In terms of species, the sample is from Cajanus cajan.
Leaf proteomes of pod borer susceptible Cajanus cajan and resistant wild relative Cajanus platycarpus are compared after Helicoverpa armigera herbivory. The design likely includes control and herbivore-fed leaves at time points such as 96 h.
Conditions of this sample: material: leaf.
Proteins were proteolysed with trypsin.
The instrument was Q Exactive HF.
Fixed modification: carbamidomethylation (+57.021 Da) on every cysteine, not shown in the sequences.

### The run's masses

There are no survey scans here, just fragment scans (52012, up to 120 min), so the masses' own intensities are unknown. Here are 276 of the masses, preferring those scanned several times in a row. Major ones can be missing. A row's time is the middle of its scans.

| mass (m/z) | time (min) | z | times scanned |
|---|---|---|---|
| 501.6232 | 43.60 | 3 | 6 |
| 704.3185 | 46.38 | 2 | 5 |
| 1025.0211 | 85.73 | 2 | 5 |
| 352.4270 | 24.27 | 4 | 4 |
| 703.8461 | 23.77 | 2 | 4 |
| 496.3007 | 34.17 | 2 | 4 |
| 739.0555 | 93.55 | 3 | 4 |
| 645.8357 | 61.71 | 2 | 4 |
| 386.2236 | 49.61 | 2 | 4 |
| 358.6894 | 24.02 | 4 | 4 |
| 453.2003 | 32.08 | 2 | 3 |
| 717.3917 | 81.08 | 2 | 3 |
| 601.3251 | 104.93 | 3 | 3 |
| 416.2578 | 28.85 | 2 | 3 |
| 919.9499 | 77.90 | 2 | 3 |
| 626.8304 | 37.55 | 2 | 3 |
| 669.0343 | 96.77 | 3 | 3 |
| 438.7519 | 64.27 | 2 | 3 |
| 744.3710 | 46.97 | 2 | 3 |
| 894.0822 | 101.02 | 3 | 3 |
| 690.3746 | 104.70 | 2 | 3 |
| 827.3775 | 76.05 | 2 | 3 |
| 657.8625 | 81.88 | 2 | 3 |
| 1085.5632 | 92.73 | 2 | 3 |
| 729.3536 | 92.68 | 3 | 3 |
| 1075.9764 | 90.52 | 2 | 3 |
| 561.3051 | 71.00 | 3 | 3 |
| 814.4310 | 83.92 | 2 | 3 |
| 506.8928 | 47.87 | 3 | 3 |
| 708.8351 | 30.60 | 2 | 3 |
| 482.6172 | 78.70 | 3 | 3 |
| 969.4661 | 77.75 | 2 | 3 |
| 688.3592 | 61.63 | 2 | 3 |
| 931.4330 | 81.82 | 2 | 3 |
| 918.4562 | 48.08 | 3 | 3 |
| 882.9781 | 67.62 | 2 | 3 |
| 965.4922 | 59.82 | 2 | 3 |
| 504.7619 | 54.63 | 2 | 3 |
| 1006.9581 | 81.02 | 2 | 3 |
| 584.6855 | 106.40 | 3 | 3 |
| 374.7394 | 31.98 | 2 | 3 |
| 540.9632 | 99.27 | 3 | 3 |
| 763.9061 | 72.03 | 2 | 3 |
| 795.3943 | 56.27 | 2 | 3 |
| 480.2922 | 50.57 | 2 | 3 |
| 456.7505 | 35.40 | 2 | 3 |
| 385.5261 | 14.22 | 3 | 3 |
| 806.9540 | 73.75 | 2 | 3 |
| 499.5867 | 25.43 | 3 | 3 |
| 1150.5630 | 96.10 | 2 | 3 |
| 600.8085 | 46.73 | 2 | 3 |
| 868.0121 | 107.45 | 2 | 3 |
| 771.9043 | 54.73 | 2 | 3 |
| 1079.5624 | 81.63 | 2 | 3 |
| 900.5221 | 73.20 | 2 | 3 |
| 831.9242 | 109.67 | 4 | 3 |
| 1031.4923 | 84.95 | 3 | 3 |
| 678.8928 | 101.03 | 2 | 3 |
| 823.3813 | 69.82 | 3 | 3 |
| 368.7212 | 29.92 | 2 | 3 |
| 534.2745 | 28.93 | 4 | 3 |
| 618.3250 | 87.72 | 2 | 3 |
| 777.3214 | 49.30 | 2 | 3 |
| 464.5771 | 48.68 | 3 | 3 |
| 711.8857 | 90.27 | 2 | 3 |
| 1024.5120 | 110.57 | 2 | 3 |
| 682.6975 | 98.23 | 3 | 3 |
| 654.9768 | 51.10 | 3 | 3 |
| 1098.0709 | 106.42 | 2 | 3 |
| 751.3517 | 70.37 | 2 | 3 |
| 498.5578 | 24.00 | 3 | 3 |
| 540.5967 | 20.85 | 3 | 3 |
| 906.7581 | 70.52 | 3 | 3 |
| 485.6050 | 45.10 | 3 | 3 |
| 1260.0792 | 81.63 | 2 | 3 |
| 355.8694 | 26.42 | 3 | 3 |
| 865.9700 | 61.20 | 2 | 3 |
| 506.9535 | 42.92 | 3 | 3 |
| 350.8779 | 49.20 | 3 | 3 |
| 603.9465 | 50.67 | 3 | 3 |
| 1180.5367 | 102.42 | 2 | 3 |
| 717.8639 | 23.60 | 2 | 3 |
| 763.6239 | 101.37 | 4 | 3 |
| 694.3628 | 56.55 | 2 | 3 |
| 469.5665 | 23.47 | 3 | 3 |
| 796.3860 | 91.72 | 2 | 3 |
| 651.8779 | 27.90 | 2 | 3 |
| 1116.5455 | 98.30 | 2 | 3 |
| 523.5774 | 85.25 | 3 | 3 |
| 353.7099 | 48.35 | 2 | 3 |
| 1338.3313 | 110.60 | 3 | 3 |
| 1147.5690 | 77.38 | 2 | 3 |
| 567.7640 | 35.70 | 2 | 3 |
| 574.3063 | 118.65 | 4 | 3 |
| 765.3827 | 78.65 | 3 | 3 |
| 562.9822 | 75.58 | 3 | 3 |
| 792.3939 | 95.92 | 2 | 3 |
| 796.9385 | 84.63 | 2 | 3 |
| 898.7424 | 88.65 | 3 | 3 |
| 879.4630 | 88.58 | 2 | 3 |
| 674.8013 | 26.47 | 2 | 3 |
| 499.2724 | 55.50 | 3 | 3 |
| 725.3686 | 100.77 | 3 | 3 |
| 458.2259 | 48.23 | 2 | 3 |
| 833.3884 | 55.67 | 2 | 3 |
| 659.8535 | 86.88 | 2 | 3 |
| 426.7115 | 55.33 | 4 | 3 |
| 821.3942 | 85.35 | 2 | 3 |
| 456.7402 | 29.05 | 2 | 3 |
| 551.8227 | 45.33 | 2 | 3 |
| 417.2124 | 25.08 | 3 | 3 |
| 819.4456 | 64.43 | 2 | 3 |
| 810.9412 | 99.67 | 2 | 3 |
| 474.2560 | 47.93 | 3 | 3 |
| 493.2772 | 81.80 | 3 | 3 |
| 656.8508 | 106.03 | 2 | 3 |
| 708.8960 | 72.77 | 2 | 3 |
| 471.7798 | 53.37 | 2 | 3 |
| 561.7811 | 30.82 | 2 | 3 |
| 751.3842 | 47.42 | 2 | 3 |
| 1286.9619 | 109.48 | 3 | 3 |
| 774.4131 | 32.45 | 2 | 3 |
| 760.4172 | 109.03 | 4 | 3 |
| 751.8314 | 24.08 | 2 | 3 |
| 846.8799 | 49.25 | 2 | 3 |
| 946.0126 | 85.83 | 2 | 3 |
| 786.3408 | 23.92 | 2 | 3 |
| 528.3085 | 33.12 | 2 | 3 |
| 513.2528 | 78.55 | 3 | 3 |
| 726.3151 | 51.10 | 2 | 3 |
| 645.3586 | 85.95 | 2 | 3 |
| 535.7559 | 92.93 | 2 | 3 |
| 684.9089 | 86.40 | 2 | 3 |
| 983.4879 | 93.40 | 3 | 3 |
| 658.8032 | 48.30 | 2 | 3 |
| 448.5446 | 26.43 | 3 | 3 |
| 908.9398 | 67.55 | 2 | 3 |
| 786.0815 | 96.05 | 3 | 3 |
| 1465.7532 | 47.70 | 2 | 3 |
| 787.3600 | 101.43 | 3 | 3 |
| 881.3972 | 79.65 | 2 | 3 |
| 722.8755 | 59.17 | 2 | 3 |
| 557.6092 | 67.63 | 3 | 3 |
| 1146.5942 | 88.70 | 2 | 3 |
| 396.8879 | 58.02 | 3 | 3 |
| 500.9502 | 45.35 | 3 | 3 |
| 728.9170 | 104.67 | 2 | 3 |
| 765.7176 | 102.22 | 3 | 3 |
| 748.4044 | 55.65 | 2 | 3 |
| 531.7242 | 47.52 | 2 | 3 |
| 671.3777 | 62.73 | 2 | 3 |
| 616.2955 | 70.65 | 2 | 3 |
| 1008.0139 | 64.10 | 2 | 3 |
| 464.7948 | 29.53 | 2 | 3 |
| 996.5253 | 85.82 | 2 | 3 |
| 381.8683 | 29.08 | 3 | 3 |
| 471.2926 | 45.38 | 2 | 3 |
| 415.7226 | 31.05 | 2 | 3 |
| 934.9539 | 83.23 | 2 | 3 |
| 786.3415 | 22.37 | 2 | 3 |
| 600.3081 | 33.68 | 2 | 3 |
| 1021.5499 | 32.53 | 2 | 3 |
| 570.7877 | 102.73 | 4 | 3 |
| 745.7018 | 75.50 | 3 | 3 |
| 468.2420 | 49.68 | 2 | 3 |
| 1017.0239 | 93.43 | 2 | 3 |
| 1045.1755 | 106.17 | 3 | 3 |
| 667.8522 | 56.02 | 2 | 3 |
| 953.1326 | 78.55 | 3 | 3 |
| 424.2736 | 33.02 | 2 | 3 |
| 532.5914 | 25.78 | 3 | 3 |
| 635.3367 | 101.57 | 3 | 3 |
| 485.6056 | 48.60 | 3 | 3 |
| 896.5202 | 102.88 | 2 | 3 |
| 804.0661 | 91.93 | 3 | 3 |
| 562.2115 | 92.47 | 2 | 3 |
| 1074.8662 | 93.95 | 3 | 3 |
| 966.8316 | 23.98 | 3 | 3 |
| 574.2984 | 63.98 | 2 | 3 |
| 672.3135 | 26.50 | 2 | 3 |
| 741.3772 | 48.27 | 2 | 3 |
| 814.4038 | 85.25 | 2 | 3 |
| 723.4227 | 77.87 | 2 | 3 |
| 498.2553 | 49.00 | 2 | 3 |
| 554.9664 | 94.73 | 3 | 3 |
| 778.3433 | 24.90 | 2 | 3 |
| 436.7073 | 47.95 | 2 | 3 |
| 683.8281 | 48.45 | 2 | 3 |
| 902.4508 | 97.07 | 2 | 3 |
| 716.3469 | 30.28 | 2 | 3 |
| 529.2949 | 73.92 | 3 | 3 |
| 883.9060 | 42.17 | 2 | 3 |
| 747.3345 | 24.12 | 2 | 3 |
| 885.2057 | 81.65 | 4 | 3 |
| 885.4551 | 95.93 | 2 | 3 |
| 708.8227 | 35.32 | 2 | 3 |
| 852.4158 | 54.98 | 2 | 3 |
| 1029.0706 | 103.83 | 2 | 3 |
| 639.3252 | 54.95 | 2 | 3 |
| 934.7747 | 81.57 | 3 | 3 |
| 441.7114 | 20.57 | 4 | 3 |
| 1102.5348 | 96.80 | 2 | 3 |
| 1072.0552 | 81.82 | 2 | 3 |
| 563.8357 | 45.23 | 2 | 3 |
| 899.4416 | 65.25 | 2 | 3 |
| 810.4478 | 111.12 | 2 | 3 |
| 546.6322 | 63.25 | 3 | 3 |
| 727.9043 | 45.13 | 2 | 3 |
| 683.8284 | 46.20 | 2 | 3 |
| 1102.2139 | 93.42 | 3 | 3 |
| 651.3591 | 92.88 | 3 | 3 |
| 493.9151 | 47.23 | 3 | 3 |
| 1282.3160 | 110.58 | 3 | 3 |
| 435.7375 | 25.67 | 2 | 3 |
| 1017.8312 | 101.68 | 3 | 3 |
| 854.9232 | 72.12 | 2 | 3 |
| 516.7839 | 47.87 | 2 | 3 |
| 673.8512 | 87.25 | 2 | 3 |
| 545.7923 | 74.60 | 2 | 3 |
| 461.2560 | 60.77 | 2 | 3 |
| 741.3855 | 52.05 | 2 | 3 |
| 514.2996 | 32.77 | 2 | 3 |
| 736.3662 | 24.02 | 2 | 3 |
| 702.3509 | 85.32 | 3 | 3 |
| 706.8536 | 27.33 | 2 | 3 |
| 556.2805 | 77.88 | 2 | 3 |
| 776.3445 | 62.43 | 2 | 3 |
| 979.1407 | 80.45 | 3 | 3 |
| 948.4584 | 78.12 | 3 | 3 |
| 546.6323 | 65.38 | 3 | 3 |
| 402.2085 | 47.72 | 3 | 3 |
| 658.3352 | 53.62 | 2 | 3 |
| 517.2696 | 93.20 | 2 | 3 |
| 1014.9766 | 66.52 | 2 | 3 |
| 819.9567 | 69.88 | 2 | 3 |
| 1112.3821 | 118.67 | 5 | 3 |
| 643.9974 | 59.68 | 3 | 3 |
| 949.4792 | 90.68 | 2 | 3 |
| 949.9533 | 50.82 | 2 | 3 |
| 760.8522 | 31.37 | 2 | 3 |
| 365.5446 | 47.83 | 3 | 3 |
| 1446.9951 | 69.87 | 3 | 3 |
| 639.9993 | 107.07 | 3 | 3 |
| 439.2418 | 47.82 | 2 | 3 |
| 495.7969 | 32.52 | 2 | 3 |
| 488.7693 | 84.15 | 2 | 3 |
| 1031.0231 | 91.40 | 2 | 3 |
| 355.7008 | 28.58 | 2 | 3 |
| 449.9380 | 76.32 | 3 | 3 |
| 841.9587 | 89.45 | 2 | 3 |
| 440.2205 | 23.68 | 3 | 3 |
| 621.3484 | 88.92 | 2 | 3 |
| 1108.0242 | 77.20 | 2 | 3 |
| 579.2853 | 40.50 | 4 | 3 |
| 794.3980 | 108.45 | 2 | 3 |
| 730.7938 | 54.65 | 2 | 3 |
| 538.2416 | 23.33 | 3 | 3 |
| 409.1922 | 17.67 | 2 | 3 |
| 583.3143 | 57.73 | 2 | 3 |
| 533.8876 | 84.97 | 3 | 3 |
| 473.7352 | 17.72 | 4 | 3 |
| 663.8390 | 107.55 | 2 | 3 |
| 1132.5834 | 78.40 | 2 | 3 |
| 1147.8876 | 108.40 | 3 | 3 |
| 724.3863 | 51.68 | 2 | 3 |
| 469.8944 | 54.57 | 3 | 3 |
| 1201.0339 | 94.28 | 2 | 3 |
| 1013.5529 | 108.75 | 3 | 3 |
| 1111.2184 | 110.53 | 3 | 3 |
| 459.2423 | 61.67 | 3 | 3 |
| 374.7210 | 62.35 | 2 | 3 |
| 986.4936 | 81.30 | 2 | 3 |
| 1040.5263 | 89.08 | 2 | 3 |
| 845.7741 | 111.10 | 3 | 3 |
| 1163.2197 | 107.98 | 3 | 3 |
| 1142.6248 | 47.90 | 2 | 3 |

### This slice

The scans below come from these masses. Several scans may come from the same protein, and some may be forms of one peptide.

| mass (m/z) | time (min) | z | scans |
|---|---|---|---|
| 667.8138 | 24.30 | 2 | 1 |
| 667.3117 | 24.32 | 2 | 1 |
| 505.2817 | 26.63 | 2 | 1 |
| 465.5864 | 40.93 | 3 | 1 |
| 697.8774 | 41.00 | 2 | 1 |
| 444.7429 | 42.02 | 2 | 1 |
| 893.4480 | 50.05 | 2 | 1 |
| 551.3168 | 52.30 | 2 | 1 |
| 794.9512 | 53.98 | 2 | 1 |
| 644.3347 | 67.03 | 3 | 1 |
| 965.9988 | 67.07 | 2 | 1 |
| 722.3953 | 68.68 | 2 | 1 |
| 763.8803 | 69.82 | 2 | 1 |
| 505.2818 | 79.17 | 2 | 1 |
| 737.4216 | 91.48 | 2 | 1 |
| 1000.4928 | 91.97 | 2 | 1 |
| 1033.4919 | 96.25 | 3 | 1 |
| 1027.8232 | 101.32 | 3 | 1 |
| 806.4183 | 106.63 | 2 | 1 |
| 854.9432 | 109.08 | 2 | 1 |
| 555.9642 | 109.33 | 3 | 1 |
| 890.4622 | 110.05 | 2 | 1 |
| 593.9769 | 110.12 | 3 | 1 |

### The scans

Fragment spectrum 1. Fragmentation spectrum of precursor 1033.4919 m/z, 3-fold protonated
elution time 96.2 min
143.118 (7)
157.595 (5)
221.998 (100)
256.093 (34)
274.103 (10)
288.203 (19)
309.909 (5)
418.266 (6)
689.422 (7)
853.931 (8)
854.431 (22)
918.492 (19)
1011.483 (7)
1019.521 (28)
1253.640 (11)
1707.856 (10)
Fragment matches: 418.266: y4, 689.422: y7 +TGI, 918.492: y10 +GGD, 1253.640: y13 +SFT, 274.103: b3 +GSE, 256.093: b3-H2O
Best match: GSEIGDFLTM[Oxidation]HPGVNCISFTGGDTGIAISK with an M+1 precursor, probability 50% or GSEIGDFLTMHP[Oxidation]GVNCISFTGGDTGIAISK with an M+1 precursor, probability 5%
Source protein: a variant or close relative of NADP-dependent glyceraldehyde-3-phosphate dehydrogenase (KK1_038102, A0A151RDE3), if the peptide is right

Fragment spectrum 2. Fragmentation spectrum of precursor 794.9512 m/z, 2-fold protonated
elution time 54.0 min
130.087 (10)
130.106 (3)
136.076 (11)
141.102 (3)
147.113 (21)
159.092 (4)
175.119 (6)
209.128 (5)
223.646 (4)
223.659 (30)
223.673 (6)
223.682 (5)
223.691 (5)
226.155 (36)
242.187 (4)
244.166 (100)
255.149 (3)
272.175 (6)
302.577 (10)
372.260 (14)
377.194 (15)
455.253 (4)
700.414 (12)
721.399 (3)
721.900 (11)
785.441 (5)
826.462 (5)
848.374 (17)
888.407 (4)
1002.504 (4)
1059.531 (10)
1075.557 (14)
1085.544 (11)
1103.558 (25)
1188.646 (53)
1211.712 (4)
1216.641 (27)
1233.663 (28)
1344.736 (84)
Fragment matches: none
Best match: unassigned

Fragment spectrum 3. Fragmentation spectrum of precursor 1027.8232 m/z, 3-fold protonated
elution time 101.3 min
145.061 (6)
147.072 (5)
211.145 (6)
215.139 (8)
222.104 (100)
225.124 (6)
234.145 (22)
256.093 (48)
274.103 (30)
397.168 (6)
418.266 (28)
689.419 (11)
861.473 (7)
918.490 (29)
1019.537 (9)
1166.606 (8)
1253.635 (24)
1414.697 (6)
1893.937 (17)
Fragment matches: 234.145: y2 +SK, 418.266: y4 +AI, 689.419: y7 +TGI, 861.473: y9 +GD, 918.490: y10 +G, 1019.537: y11 +T, 1166.606: y12 +F, 1253.635: y13 +S, 1893.937: y19, 145.061: b2 +GS, 274.103: b3 +E, 256.093: b3-H2O, 215.139: internal LT
Best match: GSEIGDFLTMHPGVNCISFTGGDTGIAISK, probability 90%
Source protein: a variant or close relative of NADP-dependent glyceraldehyde-3-phosphate dehydrogenase (KK1_038102, A0A151RDE3)

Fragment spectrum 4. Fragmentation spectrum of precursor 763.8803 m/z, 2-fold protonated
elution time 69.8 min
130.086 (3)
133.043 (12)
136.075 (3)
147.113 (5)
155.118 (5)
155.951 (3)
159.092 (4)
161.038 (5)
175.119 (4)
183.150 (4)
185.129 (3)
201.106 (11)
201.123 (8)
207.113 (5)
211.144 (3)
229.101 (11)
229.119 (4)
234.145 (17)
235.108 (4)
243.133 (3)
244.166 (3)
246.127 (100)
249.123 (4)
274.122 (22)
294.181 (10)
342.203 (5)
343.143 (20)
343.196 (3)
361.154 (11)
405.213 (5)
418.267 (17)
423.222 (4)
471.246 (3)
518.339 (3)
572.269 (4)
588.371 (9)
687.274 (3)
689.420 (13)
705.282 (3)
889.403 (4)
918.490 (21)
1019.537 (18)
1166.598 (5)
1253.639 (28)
Relative to scan 3, the neutral mass is about 1554.70 Da lighter. Shared peaks include scan 3's y2, y4, y7, y10, y11, y12 and y13.
Fragment matches: 147.113: y1 +K, 234.145: y2 +S, 418.267: y4 +AI, 588.371: y6 +GI, 689.420: y7 +T, 918.490: y10 +GGD, 1019.537: y11 +T, 1166.598: y12 +F, 1253.639: y13 +S, 274.122: b2 +CI, 361.154: b3 +S, 130.086: y1-NH3, 343.143: b3-H2O, 133.043: a1, 246.127: a2, 185.129: internal IA, 201.123: internal IS, 207.113: internal SF-CO, 235.108: internal SF, 249.123: internal FT, 343.196: internal TGIA
Best match: CISFTGGDTGIAISK, probability 99%
Source protein: a variant or close relative of NADP-dependent glyceraldehyde-3-phosphate dehydrogenase (KK1_038102, A0A151RDE3)

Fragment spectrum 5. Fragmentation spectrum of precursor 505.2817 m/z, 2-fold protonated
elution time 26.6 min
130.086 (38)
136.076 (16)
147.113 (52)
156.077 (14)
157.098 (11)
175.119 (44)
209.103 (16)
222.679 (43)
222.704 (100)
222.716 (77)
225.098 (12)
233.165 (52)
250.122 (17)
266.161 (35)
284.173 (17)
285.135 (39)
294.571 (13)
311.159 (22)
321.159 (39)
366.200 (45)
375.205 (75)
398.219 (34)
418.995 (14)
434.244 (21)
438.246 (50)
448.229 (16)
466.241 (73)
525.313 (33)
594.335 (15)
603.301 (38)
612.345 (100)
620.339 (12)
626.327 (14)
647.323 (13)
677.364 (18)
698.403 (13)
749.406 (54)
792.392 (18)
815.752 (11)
Fragment matches: 147.113: y1 +K, 284.173: y2 +H, 525.313: y5 +GLA, 612.345: y6 +S, 749.406: y7 +H, 375.205: y7++, 398.219: b3 +LFH, 130.086: y1-NH3, 266.161: y2-H2O, 594.335: y6-H2O, 366.200: y7-H2O++, 233.165: a2
Best match: LFHSGLAHK, probability 85%
Source protein: Acetylornithine deacetylase (KK1_013386, A0A151TJ98)

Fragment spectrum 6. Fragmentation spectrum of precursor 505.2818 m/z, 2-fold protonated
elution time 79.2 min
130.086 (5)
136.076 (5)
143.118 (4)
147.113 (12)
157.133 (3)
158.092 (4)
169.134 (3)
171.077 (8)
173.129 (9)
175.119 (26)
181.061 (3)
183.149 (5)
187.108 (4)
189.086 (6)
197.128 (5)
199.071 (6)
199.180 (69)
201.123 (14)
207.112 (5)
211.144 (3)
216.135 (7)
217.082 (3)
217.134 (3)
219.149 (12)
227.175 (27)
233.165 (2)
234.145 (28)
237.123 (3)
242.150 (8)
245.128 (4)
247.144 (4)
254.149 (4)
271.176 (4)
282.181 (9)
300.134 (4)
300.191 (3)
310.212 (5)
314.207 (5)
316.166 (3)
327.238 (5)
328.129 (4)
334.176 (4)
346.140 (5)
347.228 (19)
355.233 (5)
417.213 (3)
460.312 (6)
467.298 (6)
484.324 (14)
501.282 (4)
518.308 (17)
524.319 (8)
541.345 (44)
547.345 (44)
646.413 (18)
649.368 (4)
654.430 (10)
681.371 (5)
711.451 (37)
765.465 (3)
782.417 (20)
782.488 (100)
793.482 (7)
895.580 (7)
Fragment matches: 147.113: y1 +K, 234.145: y2 +S, 347.228: y3 +L, 460.312: y4 +L, 547.345: y5 +S, 646.413: y6 +V, 793.482: y7 +F, 217.082: b2 +ES, 130.086: y1-NH3, 216.135: y2-H2O, 199.071: b2-H2O, 346.140: b3-H2O, 189.086: a2, 282.181: internal VSL-H2O, 300.191: internal VSL, 314.207: internal SLL, 316.166: internal SFV-H2O, 334.176: internal SFV
Best match: ESFVSLLSK, probability 99%
Source protein: Acetylornithine deacetylase (KK1_013386, A0A151TJ98)

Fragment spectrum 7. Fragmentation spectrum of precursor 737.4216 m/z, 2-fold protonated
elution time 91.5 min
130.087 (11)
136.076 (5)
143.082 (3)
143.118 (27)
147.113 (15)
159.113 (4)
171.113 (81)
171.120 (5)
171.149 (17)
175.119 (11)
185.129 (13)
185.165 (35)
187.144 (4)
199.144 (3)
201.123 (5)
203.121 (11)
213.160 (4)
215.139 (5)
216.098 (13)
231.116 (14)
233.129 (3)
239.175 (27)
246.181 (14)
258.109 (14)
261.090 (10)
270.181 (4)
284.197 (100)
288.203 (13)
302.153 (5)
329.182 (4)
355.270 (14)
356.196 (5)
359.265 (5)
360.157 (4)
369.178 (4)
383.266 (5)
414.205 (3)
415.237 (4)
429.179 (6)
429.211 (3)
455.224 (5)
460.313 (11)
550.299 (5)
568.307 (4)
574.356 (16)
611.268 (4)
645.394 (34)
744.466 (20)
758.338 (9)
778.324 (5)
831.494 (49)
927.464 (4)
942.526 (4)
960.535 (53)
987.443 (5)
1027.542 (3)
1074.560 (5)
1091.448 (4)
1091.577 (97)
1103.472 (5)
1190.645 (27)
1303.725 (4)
Fragment matches: 147.113: y1 +K, 246.181: y2 +V, 359.265: y3 +L, 460.313: y4 +T, 574.356: y5 +N, 645.394: y6 +A, 744.466: y7 +V, 831.494: y8 +S, 960.535: y9 +E, 1091.577: y10 +M, 1190.645: y11 +V, 1303.725: y12 +L, 171.113: b2 +VA, 284.197: b3 +L, 383.266: b4 +V, 130.087: y1-NH3, 942.526: y9-H2O, 143.118: a2, 355.270: a4, 185.129: internal AL, 185.165: internal LV-CO, 187.144: internal TL-CO, 203.121: internal VM-CO, 213.160: internal LV, 215.139: internal TL, 216.098: internal NT, 231.116: internal VM, 261.090: internal ME, 329.182: internal NTL, 360.157: internal VME, 415.237: internal ALVM
Best match: VALVMESVANTLVK, probability 99%
Source protein: a variant or close relative of NADP-dependent glyceraldehyde-3-phosphate dehydrogenase (KK1_038102, A0A151RDE3)

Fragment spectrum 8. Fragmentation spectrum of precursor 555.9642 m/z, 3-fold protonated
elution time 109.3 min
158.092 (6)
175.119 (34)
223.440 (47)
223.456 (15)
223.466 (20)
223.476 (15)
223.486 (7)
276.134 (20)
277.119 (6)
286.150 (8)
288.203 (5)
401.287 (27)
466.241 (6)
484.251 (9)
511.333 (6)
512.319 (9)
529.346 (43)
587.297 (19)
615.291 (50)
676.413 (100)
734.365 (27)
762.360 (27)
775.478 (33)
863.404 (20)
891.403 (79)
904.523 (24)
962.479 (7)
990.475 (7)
Fragment matches: 175.119: y1 +R, 288.203: y2 +L, 401.287: y3 +L, 529.346: y4 +Q, 676.413: y5 +F, 775.478: y6 +V, 904.523: y7 +E, 286.150: b2 +ER, 484.251: b4 +PT, 615.291: b5 +M, 762.360: b6 +F, 891.403: b7 +E, 990.475: b8 +V, 158.092: y1-NH3, 511.333: y4-H2O, 512.319: y4-NH3, 466.241: b4-H2O, 587.297: a5, 734.365: a6, 863.404: a7, 962.479: a8, 276.134: internal FQ, 277.119: internal FE
Best match: ERPTMFEVFQLLR, probability 99%
Source protein: Inactive receptor kinase At1g27190 family (KK1_018727, A0A151TAQ0)

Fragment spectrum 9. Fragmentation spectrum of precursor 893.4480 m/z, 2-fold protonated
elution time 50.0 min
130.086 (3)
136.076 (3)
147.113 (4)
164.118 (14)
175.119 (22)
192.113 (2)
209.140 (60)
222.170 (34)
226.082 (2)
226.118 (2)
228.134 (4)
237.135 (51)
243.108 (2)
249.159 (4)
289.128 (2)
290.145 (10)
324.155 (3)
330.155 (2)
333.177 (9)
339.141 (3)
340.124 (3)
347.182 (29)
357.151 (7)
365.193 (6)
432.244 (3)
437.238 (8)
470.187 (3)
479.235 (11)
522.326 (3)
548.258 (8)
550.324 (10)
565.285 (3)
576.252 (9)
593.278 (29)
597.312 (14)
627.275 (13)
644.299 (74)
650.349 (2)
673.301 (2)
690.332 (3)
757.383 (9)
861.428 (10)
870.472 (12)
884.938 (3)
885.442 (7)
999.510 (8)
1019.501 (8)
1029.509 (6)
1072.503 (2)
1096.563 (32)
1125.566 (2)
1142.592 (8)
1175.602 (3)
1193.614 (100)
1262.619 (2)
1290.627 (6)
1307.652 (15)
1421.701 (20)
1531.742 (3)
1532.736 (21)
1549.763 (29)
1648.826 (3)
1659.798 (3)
Fragment matches: 175.119: y1 +R, 290.145: y2 +D, 644.299: y5 +PQE, 757.383: y6 +I, 870.472: y7 +L, 999.510: y8 +E, 1096.563: y9 +P, 1193.614: y10 +P, 597.312: y10++, 1307.652: y11 +N, 1421.701: y12 +N, 1549.763: y13 +Q, 1648.826: y14 +V, 237.135: b2 +HV, 365.193: b3 +Q, 479.235: b4 +N, 593.278: b5 +N, 690.332: b6 +P, 1029.509: b9 +PEL, 1142.592: b10 +I, 627.275: y5-NH3, 1175.602: y10-H2O, 1290.627: y11-NH3, 1531.742: y13-H2O, 1532.736: y13-NH3, 347.182: b3-H2O, 576.252: b5-NH3, 673.301: b6-NH3, 1125.566: b10-NH3, 209.140: a2, 565.285: a5, 884.938: precursor-NH3++, 226.118: internal PQ, 228.134: internal VQ, 243.108: internal QN, 324.155: internal PPE, 357.151: internal QNN, 437.238: internal PPEL, 470.187: internal PQED, 550.324: internal PPELI
Best match: HVQNNPPELIPQEDR, probability 99%
Source protein: Acetylornithine deacetylase (KK1_013386, A0A151TJ98)

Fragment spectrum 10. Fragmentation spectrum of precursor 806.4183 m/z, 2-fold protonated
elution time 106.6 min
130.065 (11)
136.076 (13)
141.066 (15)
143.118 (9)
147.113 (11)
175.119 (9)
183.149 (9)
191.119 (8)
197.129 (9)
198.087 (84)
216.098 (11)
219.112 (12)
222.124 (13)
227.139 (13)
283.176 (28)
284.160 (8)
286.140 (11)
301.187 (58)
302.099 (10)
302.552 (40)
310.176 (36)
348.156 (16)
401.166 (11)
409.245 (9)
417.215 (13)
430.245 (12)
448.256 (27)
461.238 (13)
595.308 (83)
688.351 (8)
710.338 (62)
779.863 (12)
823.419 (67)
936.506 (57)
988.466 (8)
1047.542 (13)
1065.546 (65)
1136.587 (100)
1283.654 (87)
Fragment matches: 147.113: y1 +K, 310.176: y2 +Y, 409.245: y3 +V, 595.308: y5 +GE, 710.338: y6 +D, 823.419: y7 +L, 936.506: y8 +I, 1065.546: y9 +E, 1136.587: y10 +A, 1283.654: y11 +F, 216.098: b3 +GTG, 1047.542: y9-H2O, 141.066: b2-H2O, 198.087: b3-H2O, 191.119: internal FA-CO, 219.112: internal FA, 286.140: internal LDG, 302.099: internal DGE, 348.156: internal FAE, 401.166: internal DGEV, 461.238: internal LFAE, 136.076: immonium Y
Best match: GTGLFAEILDGEVYK, probability 99%
Source protein: NADP-dependent glyceraldehyde-3-phosphate dehydrogenase (KK1_038102, A0A151RDE3)

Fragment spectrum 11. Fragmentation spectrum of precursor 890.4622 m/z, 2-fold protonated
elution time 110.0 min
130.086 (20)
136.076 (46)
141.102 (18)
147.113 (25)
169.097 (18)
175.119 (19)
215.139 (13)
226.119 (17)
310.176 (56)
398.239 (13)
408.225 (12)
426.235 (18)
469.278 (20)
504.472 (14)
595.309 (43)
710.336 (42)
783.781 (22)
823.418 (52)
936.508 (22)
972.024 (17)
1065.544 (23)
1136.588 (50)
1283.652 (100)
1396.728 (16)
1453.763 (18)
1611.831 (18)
Compared with scan 10, the neutral mass is about 168.09 Da heavier. The peaks in common include scan 10's y2, y5, y6, y7, y8, y9, y10 and y11.
Fragment matches: 147.113: y1 +K, 310.176: y2 +Y, 595.309: y5 +GEV, 710.336: y6 +D, 823.418: y7 +L, 936.508: y8 +I, 1065.544: y9 +E, 1136.588: y10 +A, 1283.652: y11 +F, 1396.728: y12 +L, 1453.763: y13 +G, 1611.831: y15 +GT, 169.097: b2 +AP, 226.119: b3 +G, 130.086: y1-NH3, 141.102: a2, 426.235: internal PGTGL, 136.076: immonium Y
Best match: APGTGLFAEILDGEVYK, probability 99%
Source protein: NADP-dependent glyceraldehyde-3-phosphate dehydrogenase (KK1_038102, A0A151RDE3)

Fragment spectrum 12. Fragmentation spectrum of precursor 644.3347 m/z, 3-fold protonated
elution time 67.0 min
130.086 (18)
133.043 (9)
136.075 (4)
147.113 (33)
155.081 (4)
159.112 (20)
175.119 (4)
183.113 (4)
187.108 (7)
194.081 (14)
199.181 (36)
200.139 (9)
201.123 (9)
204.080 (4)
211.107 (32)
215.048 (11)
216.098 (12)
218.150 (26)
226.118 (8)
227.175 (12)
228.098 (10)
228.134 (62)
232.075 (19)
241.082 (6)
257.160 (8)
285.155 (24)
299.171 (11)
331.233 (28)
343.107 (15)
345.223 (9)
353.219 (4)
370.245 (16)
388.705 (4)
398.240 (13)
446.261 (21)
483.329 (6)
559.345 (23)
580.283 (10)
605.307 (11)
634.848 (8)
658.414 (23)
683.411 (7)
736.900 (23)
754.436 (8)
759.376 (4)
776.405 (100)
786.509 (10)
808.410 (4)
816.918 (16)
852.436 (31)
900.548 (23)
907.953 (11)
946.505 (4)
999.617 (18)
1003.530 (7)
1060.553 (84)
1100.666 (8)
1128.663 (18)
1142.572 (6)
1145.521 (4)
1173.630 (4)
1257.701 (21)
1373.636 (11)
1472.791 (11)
Fragment matches: 147.113: y1 +K, 218.150: y2 +A, 331.233: y3 +L, 446.261: y4 +D, 559.345: y5 +I, 658.414: y6 +V, 786.509: y7 +K, 900.548: y8 +N, 999.617: y9 +V, 1128.663: y10 +E, 1257.701: y11 +E, 1472.791: y13 +SQ, 736.900: y13++, 816.918: y14++ +C, 852.436: y15++ +A, 228.134: b2 +VQ, 299.171: b3 +A, 130.086: y1-NH3, 201.123: y2-NH3, 808.410: y14-NH3++, 907.953: y16-NH3++, 211.107: b2-NH3, 200.139: a2, 204.080: internal AC-CO, 216.098: internal SQ, 232.075: internal AC, 133.043: immonium C(cam)
Best match: VQACSQEEVNKVIDLAK, probability 99%
Source protein: NADP-dependent glyceraldehyde-3-phosphate dehydrogenase (KK1_038102, A0A151RDE3)
Looks chimeric with: IIGGGLPVGAYGGR/2 at m/z 643.86, with 175.119: y1, 227.175: b2, 398.240: b5, 580.283: y6, 776.405: y8, 946.505: y10, 1003.530: y11, 1060.553: y12, 1173.630: y13

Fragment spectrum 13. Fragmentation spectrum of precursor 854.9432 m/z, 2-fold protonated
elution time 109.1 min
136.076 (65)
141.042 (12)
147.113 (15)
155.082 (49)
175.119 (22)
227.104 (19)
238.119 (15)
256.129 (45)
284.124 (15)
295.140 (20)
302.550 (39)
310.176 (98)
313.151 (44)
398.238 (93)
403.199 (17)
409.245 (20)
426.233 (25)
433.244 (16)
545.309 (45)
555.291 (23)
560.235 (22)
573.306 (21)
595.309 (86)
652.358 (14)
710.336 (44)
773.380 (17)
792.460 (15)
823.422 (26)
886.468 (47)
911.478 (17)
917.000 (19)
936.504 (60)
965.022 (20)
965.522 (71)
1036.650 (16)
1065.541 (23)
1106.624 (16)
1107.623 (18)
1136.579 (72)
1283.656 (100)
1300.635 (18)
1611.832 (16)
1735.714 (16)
Compared with scan 11, this peptide measures about 71.04 Da lighter. The peaks in common include that scan's y5, y6, y7, y8, y9, y10, y11 and y15. Shifted by that mass: that scan's b3 to 155.082 (b2 here).
Fragment matches: 147.113: y1 +K, 310.176: y2 +Y, 409.245: y3 +V, 595.309: y5 +GE, 710.336: y6 +D, 823.422: y7 +L, 936.504: y8 +I, 1065.541: y9 +E, 1136.579: y10 +A, 1283.656: y11 +F, 1611.832: y15, 155.082: b2 +PG, 256.129: b3 +T, 313.151: b4 +G, 426.233: b5 +L, 573.306: b6 +F, 773.380: b8 +AE, 886.468: b9 +I, 1300.635: b13, 238.119: b3-H2O, 295.140: b4-H2O, 555.291: b6-H2O, 398.238: a5, 545.309: a6, 136.076: immonium Y
Best match: PGTGLFAEILDGEVYK, probability 99%
Source protein: NADP-dependent glyceraldehyde-3-phosphate dehydrogenase (KK1_038102, A0A151RDE3)

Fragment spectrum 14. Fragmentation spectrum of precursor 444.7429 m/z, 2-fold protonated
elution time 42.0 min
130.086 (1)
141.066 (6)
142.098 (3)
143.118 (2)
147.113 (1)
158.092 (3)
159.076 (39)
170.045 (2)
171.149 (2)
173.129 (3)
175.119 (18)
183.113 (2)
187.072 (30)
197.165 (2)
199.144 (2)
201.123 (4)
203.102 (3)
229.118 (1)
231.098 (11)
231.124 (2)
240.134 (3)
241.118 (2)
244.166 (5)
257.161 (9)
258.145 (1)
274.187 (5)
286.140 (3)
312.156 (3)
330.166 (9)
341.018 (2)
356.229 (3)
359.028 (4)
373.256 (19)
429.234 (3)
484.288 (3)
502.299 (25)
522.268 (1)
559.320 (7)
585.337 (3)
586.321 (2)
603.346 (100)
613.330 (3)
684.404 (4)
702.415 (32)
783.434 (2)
Fragment matches: 175.119: y1 +R, 274.187: y2 +V, 373.256: y3 +V, 502.299: y4 +E, 603.346: y5 +T, 702.415: y6 +V, 187.072: b2 +DA, 286.140: b3 +V, 158.092: y1-NH3, 257.161: y2-NH3, 356.229: y3-NH3, 484.288: y4-H2O, 585.337: y5-H2O, 586.321: y5-NH3, 684.404: y6-H2O, 159.076: a2, 258.145: a3, 171.149: internal VV-CO, 173.129: internal VT-CO, 183.113: internal VT-H2O, 199.144: internal VV, 201.123: internal VT, 203.102: internal TE-CO, 229.118: internal EV, 231.098: internal TE, 312.156: internal VTE-H2O, 330.166: internal VTE, 429.234: internal VTEV
Best match: DAVTEVVR, probability 99%
Source protein: NADP-dependent glyceraldehyde-3-phosphate dehydrogenase (KK1_038102, A0A151RDE3)

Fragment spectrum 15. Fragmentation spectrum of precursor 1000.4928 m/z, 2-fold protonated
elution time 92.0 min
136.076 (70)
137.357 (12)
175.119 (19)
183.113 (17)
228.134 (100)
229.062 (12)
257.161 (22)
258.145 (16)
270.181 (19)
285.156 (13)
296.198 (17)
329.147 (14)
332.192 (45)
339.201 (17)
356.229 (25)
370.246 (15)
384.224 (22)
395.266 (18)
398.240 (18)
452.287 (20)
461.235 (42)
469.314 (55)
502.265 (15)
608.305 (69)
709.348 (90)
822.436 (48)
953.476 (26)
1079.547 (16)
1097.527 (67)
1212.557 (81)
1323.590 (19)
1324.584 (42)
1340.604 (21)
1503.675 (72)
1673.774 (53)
Fragment matches: none
Best match: no peptide assigned

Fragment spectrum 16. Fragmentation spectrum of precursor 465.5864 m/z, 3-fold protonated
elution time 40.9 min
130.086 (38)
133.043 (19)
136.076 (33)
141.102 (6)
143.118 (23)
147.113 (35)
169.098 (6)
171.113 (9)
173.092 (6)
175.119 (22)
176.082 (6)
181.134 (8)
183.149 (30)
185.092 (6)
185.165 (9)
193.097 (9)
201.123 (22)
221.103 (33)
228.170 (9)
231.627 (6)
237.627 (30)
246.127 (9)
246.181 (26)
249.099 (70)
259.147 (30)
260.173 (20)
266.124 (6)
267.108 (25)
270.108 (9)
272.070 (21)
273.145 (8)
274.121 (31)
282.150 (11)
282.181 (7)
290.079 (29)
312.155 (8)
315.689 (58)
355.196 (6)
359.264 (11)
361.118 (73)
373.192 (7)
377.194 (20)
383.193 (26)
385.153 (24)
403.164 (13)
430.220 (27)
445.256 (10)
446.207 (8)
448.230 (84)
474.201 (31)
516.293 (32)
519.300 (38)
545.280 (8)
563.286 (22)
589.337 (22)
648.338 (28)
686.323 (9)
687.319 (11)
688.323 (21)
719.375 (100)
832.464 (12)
Fragment matches: 147.113: y1 +K, 246.181: y2 +V, 359.264: y3 +L, 519.300: y4 +C, 648.338: y5 +E, 719.375: y6 +A, 832.464: y7 +I, 267.108: b2 +EH, 563.286: b5 +KAP, 282.150: b5++, 130.086: y1-NH3, 228.170: y2-H2O, 249.099: b2-H2O, 377.194: b3-H2O, 448.230: b4-H2O, 545.280: b5-H2O, 273.145: b5-H2O++, 430.220: b8-NH3++, 141.102: internal AP-CO, 169.098: internal AP, 246.127: internal CL-CO, 272.070: internal EC-H2O, 274.121: internal CL, 282.181: internal API, 290.079: internal EC, 361.118: internal AEC, 373.192: internal CLV, 385.153: internal ECL-H2O, 403.164: internal ECL, 474.201: internal IAEC, 133.043: immonium C(cam)
Best match: EHKAPIAECLVK, probability 99%
Source protein: NADP-dependent glyceraldehyde-3-phosphate dehydrogenase (KK1_038102, A0A151RDE3)

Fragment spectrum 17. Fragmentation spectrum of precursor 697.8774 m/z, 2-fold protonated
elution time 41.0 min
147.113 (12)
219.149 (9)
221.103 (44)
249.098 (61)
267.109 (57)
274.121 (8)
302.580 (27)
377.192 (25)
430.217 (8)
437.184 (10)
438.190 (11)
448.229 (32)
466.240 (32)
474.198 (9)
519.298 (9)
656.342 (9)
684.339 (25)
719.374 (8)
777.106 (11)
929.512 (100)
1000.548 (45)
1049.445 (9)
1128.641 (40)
The same neutral mass as scan 16, at another charge and at about the same time. The peaks in common include scan 16's b2, y1, y4 and y6.
Fragment matches: 147.113: y1 +K, 519.298: y4 +CLV, 719.374: y6 +AE, 929.512: y8 +PI, 1000.548: y9 +A, 1128.641: y10 +K, 267.109: b2 +EH, 466.240: b4 +KA, 249.098: b2-H2O, 377.192: b3-H2O, 448.229: b4-H2O, 430.217: b8-NH3++, 274.121: internal CL, 474.198: internal IAEC, 684.339: internal PIAECL
Best match: EHKAPIAECLVK, probability 99%
Source protein: NADP-dependent glyceraldehyde-3-phosphate dehydrogenase (KK1_038102, A0A151RDE3)

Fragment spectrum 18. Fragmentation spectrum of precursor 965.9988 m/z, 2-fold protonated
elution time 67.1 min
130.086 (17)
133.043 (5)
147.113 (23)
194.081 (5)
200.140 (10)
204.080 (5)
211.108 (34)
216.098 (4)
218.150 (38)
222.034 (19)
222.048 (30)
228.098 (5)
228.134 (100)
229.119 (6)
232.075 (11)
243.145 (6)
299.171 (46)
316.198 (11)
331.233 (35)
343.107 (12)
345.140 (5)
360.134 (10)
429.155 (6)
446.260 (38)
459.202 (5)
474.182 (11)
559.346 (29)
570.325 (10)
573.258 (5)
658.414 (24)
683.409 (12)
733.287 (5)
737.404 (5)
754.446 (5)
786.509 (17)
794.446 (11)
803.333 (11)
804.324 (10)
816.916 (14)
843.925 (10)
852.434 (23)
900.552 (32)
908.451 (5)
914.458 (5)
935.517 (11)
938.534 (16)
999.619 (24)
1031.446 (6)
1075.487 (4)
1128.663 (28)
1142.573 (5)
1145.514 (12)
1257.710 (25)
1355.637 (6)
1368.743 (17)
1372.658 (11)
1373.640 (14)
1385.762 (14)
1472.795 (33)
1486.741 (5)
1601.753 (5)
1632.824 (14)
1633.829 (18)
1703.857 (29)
The same neutral mass as scan 12, in a different charge state and at about the same time. Shared peaks include that scan's y7, y8, y9, y10, y11, y13, y14++ and y15++.
Fragment matches: 147.113: y1 +K, 218.150: y2 +A, 331.233: y3 +L, 446.260: y4 +D, 559.346: y5 +I, 658.414: y6 +V, 786.509: y7 +K, 900.552: y8 +N, 999.619: y9 +V, 1128.663: y10 +E, 1257.710: y11 +E, 1385.762: y12 +Q, 1472.795: y13 +S, 1632.824: y14 +C, 816.916: y14++, 1703.857: y15 +A, 852.434: y15++, 228.134: b2 +VQ, 299.171: b3 +A, 459.202: b4 +C, 803.333: b7 +SQE, 1031.446: b9 +EV, 1372.658: b12 +NKV, 130.086: y1-NH3, 1368.743: y12-NH3, 843.925: y15-NH3++, 211.108: b2-NH3, 1355.637: b12-NH3, 200.140: a2, 204.080: internal AC-CO, 216.098: internal SQ, 229.119: internal EV, 232.075: internal AC, 243.145: internal NK, 345.140: internal SQE, 360.134: internal QAC, 474.182: internal SQEE, 133.043: immonium C(cam), 1633.829: y14 isotope
Best match: VQACSQEEVNKVIDLAK, probability 99%
Source protein: NADP-dependent glyceraldehyde-3-phosphate dehydrogenase (KK1_038102, A0A151RDE3)

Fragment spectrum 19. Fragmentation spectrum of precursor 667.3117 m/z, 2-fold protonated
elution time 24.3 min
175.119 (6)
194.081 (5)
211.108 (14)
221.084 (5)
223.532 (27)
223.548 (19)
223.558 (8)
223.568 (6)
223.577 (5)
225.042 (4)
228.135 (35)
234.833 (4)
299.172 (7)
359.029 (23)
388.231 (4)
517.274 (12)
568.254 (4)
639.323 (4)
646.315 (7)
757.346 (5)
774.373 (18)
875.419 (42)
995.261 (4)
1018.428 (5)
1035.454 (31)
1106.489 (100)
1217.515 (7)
Fragment matches: 175.119: y1 +R, 388.231: y3 +VN, 517.274: y4 +E, 646.315: y5 +E, 774.373: y6 +Q, 875.419: y7 +T, 1035.454: y8 +C, 1106.489: y9 +A, 228.135: b2 +VQ, 299.172: b3 +A, 757.346: y6-NH3, 1018.428: y8-NH3, 1217.515: y10-NH3, 211.108: b2-NH3
Best match: VQACTQEEVNR, probability 99%
Source protein: a variant or close relative of NADP-dependent glyceraldehyde-3-phosphate dehydrogenase (KK1_038102, A0A151RDE3)

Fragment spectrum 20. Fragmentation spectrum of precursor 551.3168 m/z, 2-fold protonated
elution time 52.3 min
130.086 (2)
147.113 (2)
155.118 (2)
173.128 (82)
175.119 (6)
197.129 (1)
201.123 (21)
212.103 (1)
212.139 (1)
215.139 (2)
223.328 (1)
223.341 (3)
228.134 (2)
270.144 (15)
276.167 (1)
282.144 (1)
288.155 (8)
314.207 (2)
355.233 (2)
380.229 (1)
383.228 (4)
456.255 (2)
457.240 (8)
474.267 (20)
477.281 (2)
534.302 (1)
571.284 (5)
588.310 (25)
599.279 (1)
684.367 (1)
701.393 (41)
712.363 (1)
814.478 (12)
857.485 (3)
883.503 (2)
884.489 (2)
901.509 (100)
Fragment matches: 175.119: y1 +R, 276.167: y2 +T, 474.267: y4 +PT, 588.310: y5 +N, 701.393: y6 +I, 814.478: y7 +I, 901.509: y8 +S, 201.123: b2 +TV, 288.155: b3 +S, 456.255: y4-H2O, 457.240: y4-NH3, 571.284: y5-NH3, 684.367: y6-NH3, 883.503: y8-H2O, 884.489: y8-NH3, 270.144: b3-H2O, 383.228: b4-H2O, 173.128: a2, 212.103: internal NP, 228.134: internal IN, 314.207: internal SII
Best match: TVSIINPTTR, probability 99%
Source protein: NADP-dependent glyceraldehyde-3-phosphate dehydrogenase (KK1_038102, A0A151RDE3)

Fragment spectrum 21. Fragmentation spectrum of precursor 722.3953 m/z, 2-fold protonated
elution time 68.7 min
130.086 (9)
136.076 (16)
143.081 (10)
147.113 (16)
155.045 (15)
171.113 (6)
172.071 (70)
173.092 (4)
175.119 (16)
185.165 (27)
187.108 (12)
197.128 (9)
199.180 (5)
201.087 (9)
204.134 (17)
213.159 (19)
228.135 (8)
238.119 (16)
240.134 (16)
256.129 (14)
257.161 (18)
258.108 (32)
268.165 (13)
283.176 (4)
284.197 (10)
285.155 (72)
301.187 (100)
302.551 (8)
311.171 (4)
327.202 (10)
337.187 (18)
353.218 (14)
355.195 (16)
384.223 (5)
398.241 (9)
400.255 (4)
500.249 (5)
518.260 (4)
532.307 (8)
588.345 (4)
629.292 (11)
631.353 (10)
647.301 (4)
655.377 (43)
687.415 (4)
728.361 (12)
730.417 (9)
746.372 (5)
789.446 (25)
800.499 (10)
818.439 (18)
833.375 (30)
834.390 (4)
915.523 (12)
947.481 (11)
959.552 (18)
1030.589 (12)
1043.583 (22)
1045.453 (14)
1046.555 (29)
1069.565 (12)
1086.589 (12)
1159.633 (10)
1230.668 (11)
Fragment matches: 147.113: y1 +K, 204.134: y2 +G, 301.187: y3 +P, 400.255: y4 +V, 655.377: y7 +PGT, 818.439: y8 +Y, 947.481: y9 +E, 1046.555: y10 +V, 1159.633: y11 +I, 172.071: b2 +GN, 285.155: b3 +L, 398.241: b4 +I, 130.086: y1-NH3, 187.108: y2-NH3, 283.176: y3-H2O, 155.045: b2-NH3, 257.161: a3, 185.165: internal IV-CO, 197.128: internal VP, 213.159: internal IV, 228.135: internal NL, 238.119: internal PGT-H2O, 256.129: internal PGT, 355.195: internal PGTV, 136.076: immonium Y
Best match: GNLIVEYPGTVPGK, probability 99%
Source protein: Acetylornithine deacetylase (KK1_013386, A0A151TJ98)

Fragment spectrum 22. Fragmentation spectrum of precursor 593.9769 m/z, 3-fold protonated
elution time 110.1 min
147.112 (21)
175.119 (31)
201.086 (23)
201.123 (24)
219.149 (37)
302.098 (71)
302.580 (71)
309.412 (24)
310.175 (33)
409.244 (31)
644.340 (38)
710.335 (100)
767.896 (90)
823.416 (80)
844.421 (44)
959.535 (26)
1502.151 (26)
The same neutral mass as scan 11, in a different charge state and at about the same time. Recurring here: scan 11's y1, y2, y6 and y7.
Fragment matches: 147.112: y1 +K, 310.175: y2 +Y, 409.244: y3 +V, 710.335: y6 +DGE, 823.416: y7 +L, 644.340: b7, 844.421: b9 +AE, 201.086: internal AE, 302.098: internal DGE
Best match: APGTGLFAEILDGEVYK, probability 90%
Source protein: NADP-dependent glyceraldehyde-3-phosphate dehydrogenase (KK1_038102, A0A151RDE3)

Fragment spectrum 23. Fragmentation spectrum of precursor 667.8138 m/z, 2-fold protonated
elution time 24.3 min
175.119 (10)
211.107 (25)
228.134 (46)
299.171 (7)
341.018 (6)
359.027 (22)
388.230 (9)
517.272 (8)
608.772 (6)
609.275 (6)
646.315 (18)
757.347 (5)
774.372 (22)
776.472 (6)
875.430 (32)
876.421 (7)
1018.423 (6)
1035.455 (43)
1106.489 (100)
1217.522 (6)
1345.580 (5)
Fragment matches: 175.119: y1 +R, 388.230: y3 +VN, 517.272: y4 +E, 646.315: y5 +E, 774.372: y6 +Q, 1035.455: y8 +CT, 1106.489: y9 +A, 228.134: b2 +VQ, 299.171: b3 +A, 757.347: y6-NH3, 1018.423: y8-NH3, 1217.522: y10-NH3, 608.772: y10-H2O++, 211.107: b2-NH3, 609.275: y10-H2O++ isotope
Best match: VQACTQEEVNR with an M+1 precursor, probability 99%
Source protein: a variant or close relative of NADP-dependent glyceraldehyde-3-phosphate dehydrogenase (KK1_038102, A0A151RDE3)

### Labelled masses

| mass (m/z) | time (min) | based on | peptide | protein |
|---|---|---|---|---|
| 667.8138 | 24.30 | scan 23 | VQACTQEEVNR with an M+1 precursor | a variant or close relative of NADP-dependent glyceraldehyde-3-phosphate dehydrogenase (A0A151RDE3) |
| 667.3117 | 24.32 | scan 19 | VQACTQEEVNR | a variant or close relative of NADP-dependent glyceraldehyde-3-phosphate dehydrogenase (A0A151RDE3) |
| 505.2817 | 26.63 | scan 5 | LFHSGLAHK | Acetylornithine deacetylase (A0A151TJ98) |
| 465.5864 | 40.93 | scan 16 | EHKAPIAECLVK | NADP-dependent glyceraldehyde-3-phosphate dehydrogenase (A0A151RDE3) |
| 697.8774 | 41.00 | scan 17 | EHKAPIAECLVK | NADP-dependent glyceraldehyde-3-phosphate dehydrogenase (A0A151RDE3) |
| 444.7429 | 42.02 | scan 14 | DAVTEVVR | NADP-dependent glyceraldehyde-3-phosphate dehydrogenase (A0A151RDE3) |
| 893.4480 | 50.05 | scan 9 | HVQNNPPELIPQEDR | Acetylornithine deacetylase (A0A151TJ98) |
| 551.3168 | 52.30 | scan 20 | TVSIINPTTR | NADP-dependent glyceraldehyde-3-phosphate dehydrogenase (A0A151RDE3) |
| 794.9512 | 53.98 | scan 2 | no label | - |
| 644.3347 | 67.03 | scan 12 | VQACSQEEVNKVIDLAK | NADP-dependent glyceraldehyde-3-phosphate dehydrogenase (A0A151RDE3) |
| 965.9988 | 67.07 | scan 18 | VQACSQEEVNKVIDLAK | NADP-dependent glyceraldehyde-3-phosphate dehydrogenase (A0A151RDE3) |
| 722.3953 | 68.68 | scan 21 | GNLIVEYPGTVPGK | Acetylornithine deacetylase (A0A151TJ98) |
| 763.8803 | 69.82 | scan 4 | CISFTGGDTGIAISK | a variant or close relative of NADP-dependent glyceraldehyde-3-phosphate dehydrogenase (A0A151RDE3) |
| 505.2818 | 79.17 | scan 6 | ESFVSLLSK | Acetylornithine deacetylase (A0A151TJ98) |
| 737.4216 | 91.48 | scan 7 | VALVMESVANTLVK | a variant or close relative of NADP-dependent glyceraldehyde-3-phosphate dehydrogenase (A0A151RDE3) |
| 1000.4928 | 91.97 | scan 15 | no label | - |
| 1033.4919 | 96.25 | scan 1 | GSEIGDFLTM[Oxidation]HPGVNCISFTGGDTGIAISK with an M+1 precursor (only a guess) | a variant or close relative of NADP-dependent glyceraldehyde-3-phosphate dehydrogenase (A0A151RDE3), if the peptide is right |
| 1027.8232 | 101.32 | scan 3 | GSEIGDFLTMHPGVNCISFTGGDTGIAISK | a variant or close relative of NADP-dependent glyceraldehyde-3-phosphate dehydrogenase (A0A151RDE3) |
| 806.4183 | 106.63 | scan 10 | GTGLFAEILDGEVYK | NADP-dependent glyceraldehyde-3-phosphate dehydrogenase (A0A151RDE3) |
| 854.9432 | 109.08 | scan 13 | PGTGLFAEILDGEVYK | NADP-dependent glyceraldehyde-3-phosphate dehydrogenase (A0A151RDE3) |
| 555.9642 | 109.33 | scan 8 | ERPTMFEVFQLLR | Inactive receptor kinase At1g27190 family (A0A151TAQ0) |
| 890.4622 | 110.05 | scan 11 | APGTGLFAEILDGEVYK | NADP-dependent glyceraldehyde-3-phosphate dehydrogenase (A0A151RDE3) |
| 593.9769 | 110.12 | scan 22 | APGTGLFAEILDGEVYK | NADP-dependent glyceraldehyde-3-phosphate dehydrogenase (A0A151RDE3) |

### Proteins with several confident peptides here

- Scans 3, 4, 7, 10, 11, 12, 13, 14, 16, 17, 18, 19, 20, 22 and 23: 11 peptides of NADP-dependent glyceraldehyde-3-phosphate dehydrogenase (KK1_038102, A0A151RDE3) or of its close relatives. Scan 1 may belong here too.
- Scans 5, 6, 9 and 21: 4 peptides of Acetylornithine deacetylase (KK1_013386, A0A151TJ98). These scans cover residues 17-25, 32-46, 79-92 and 221-229 of its 440 residues.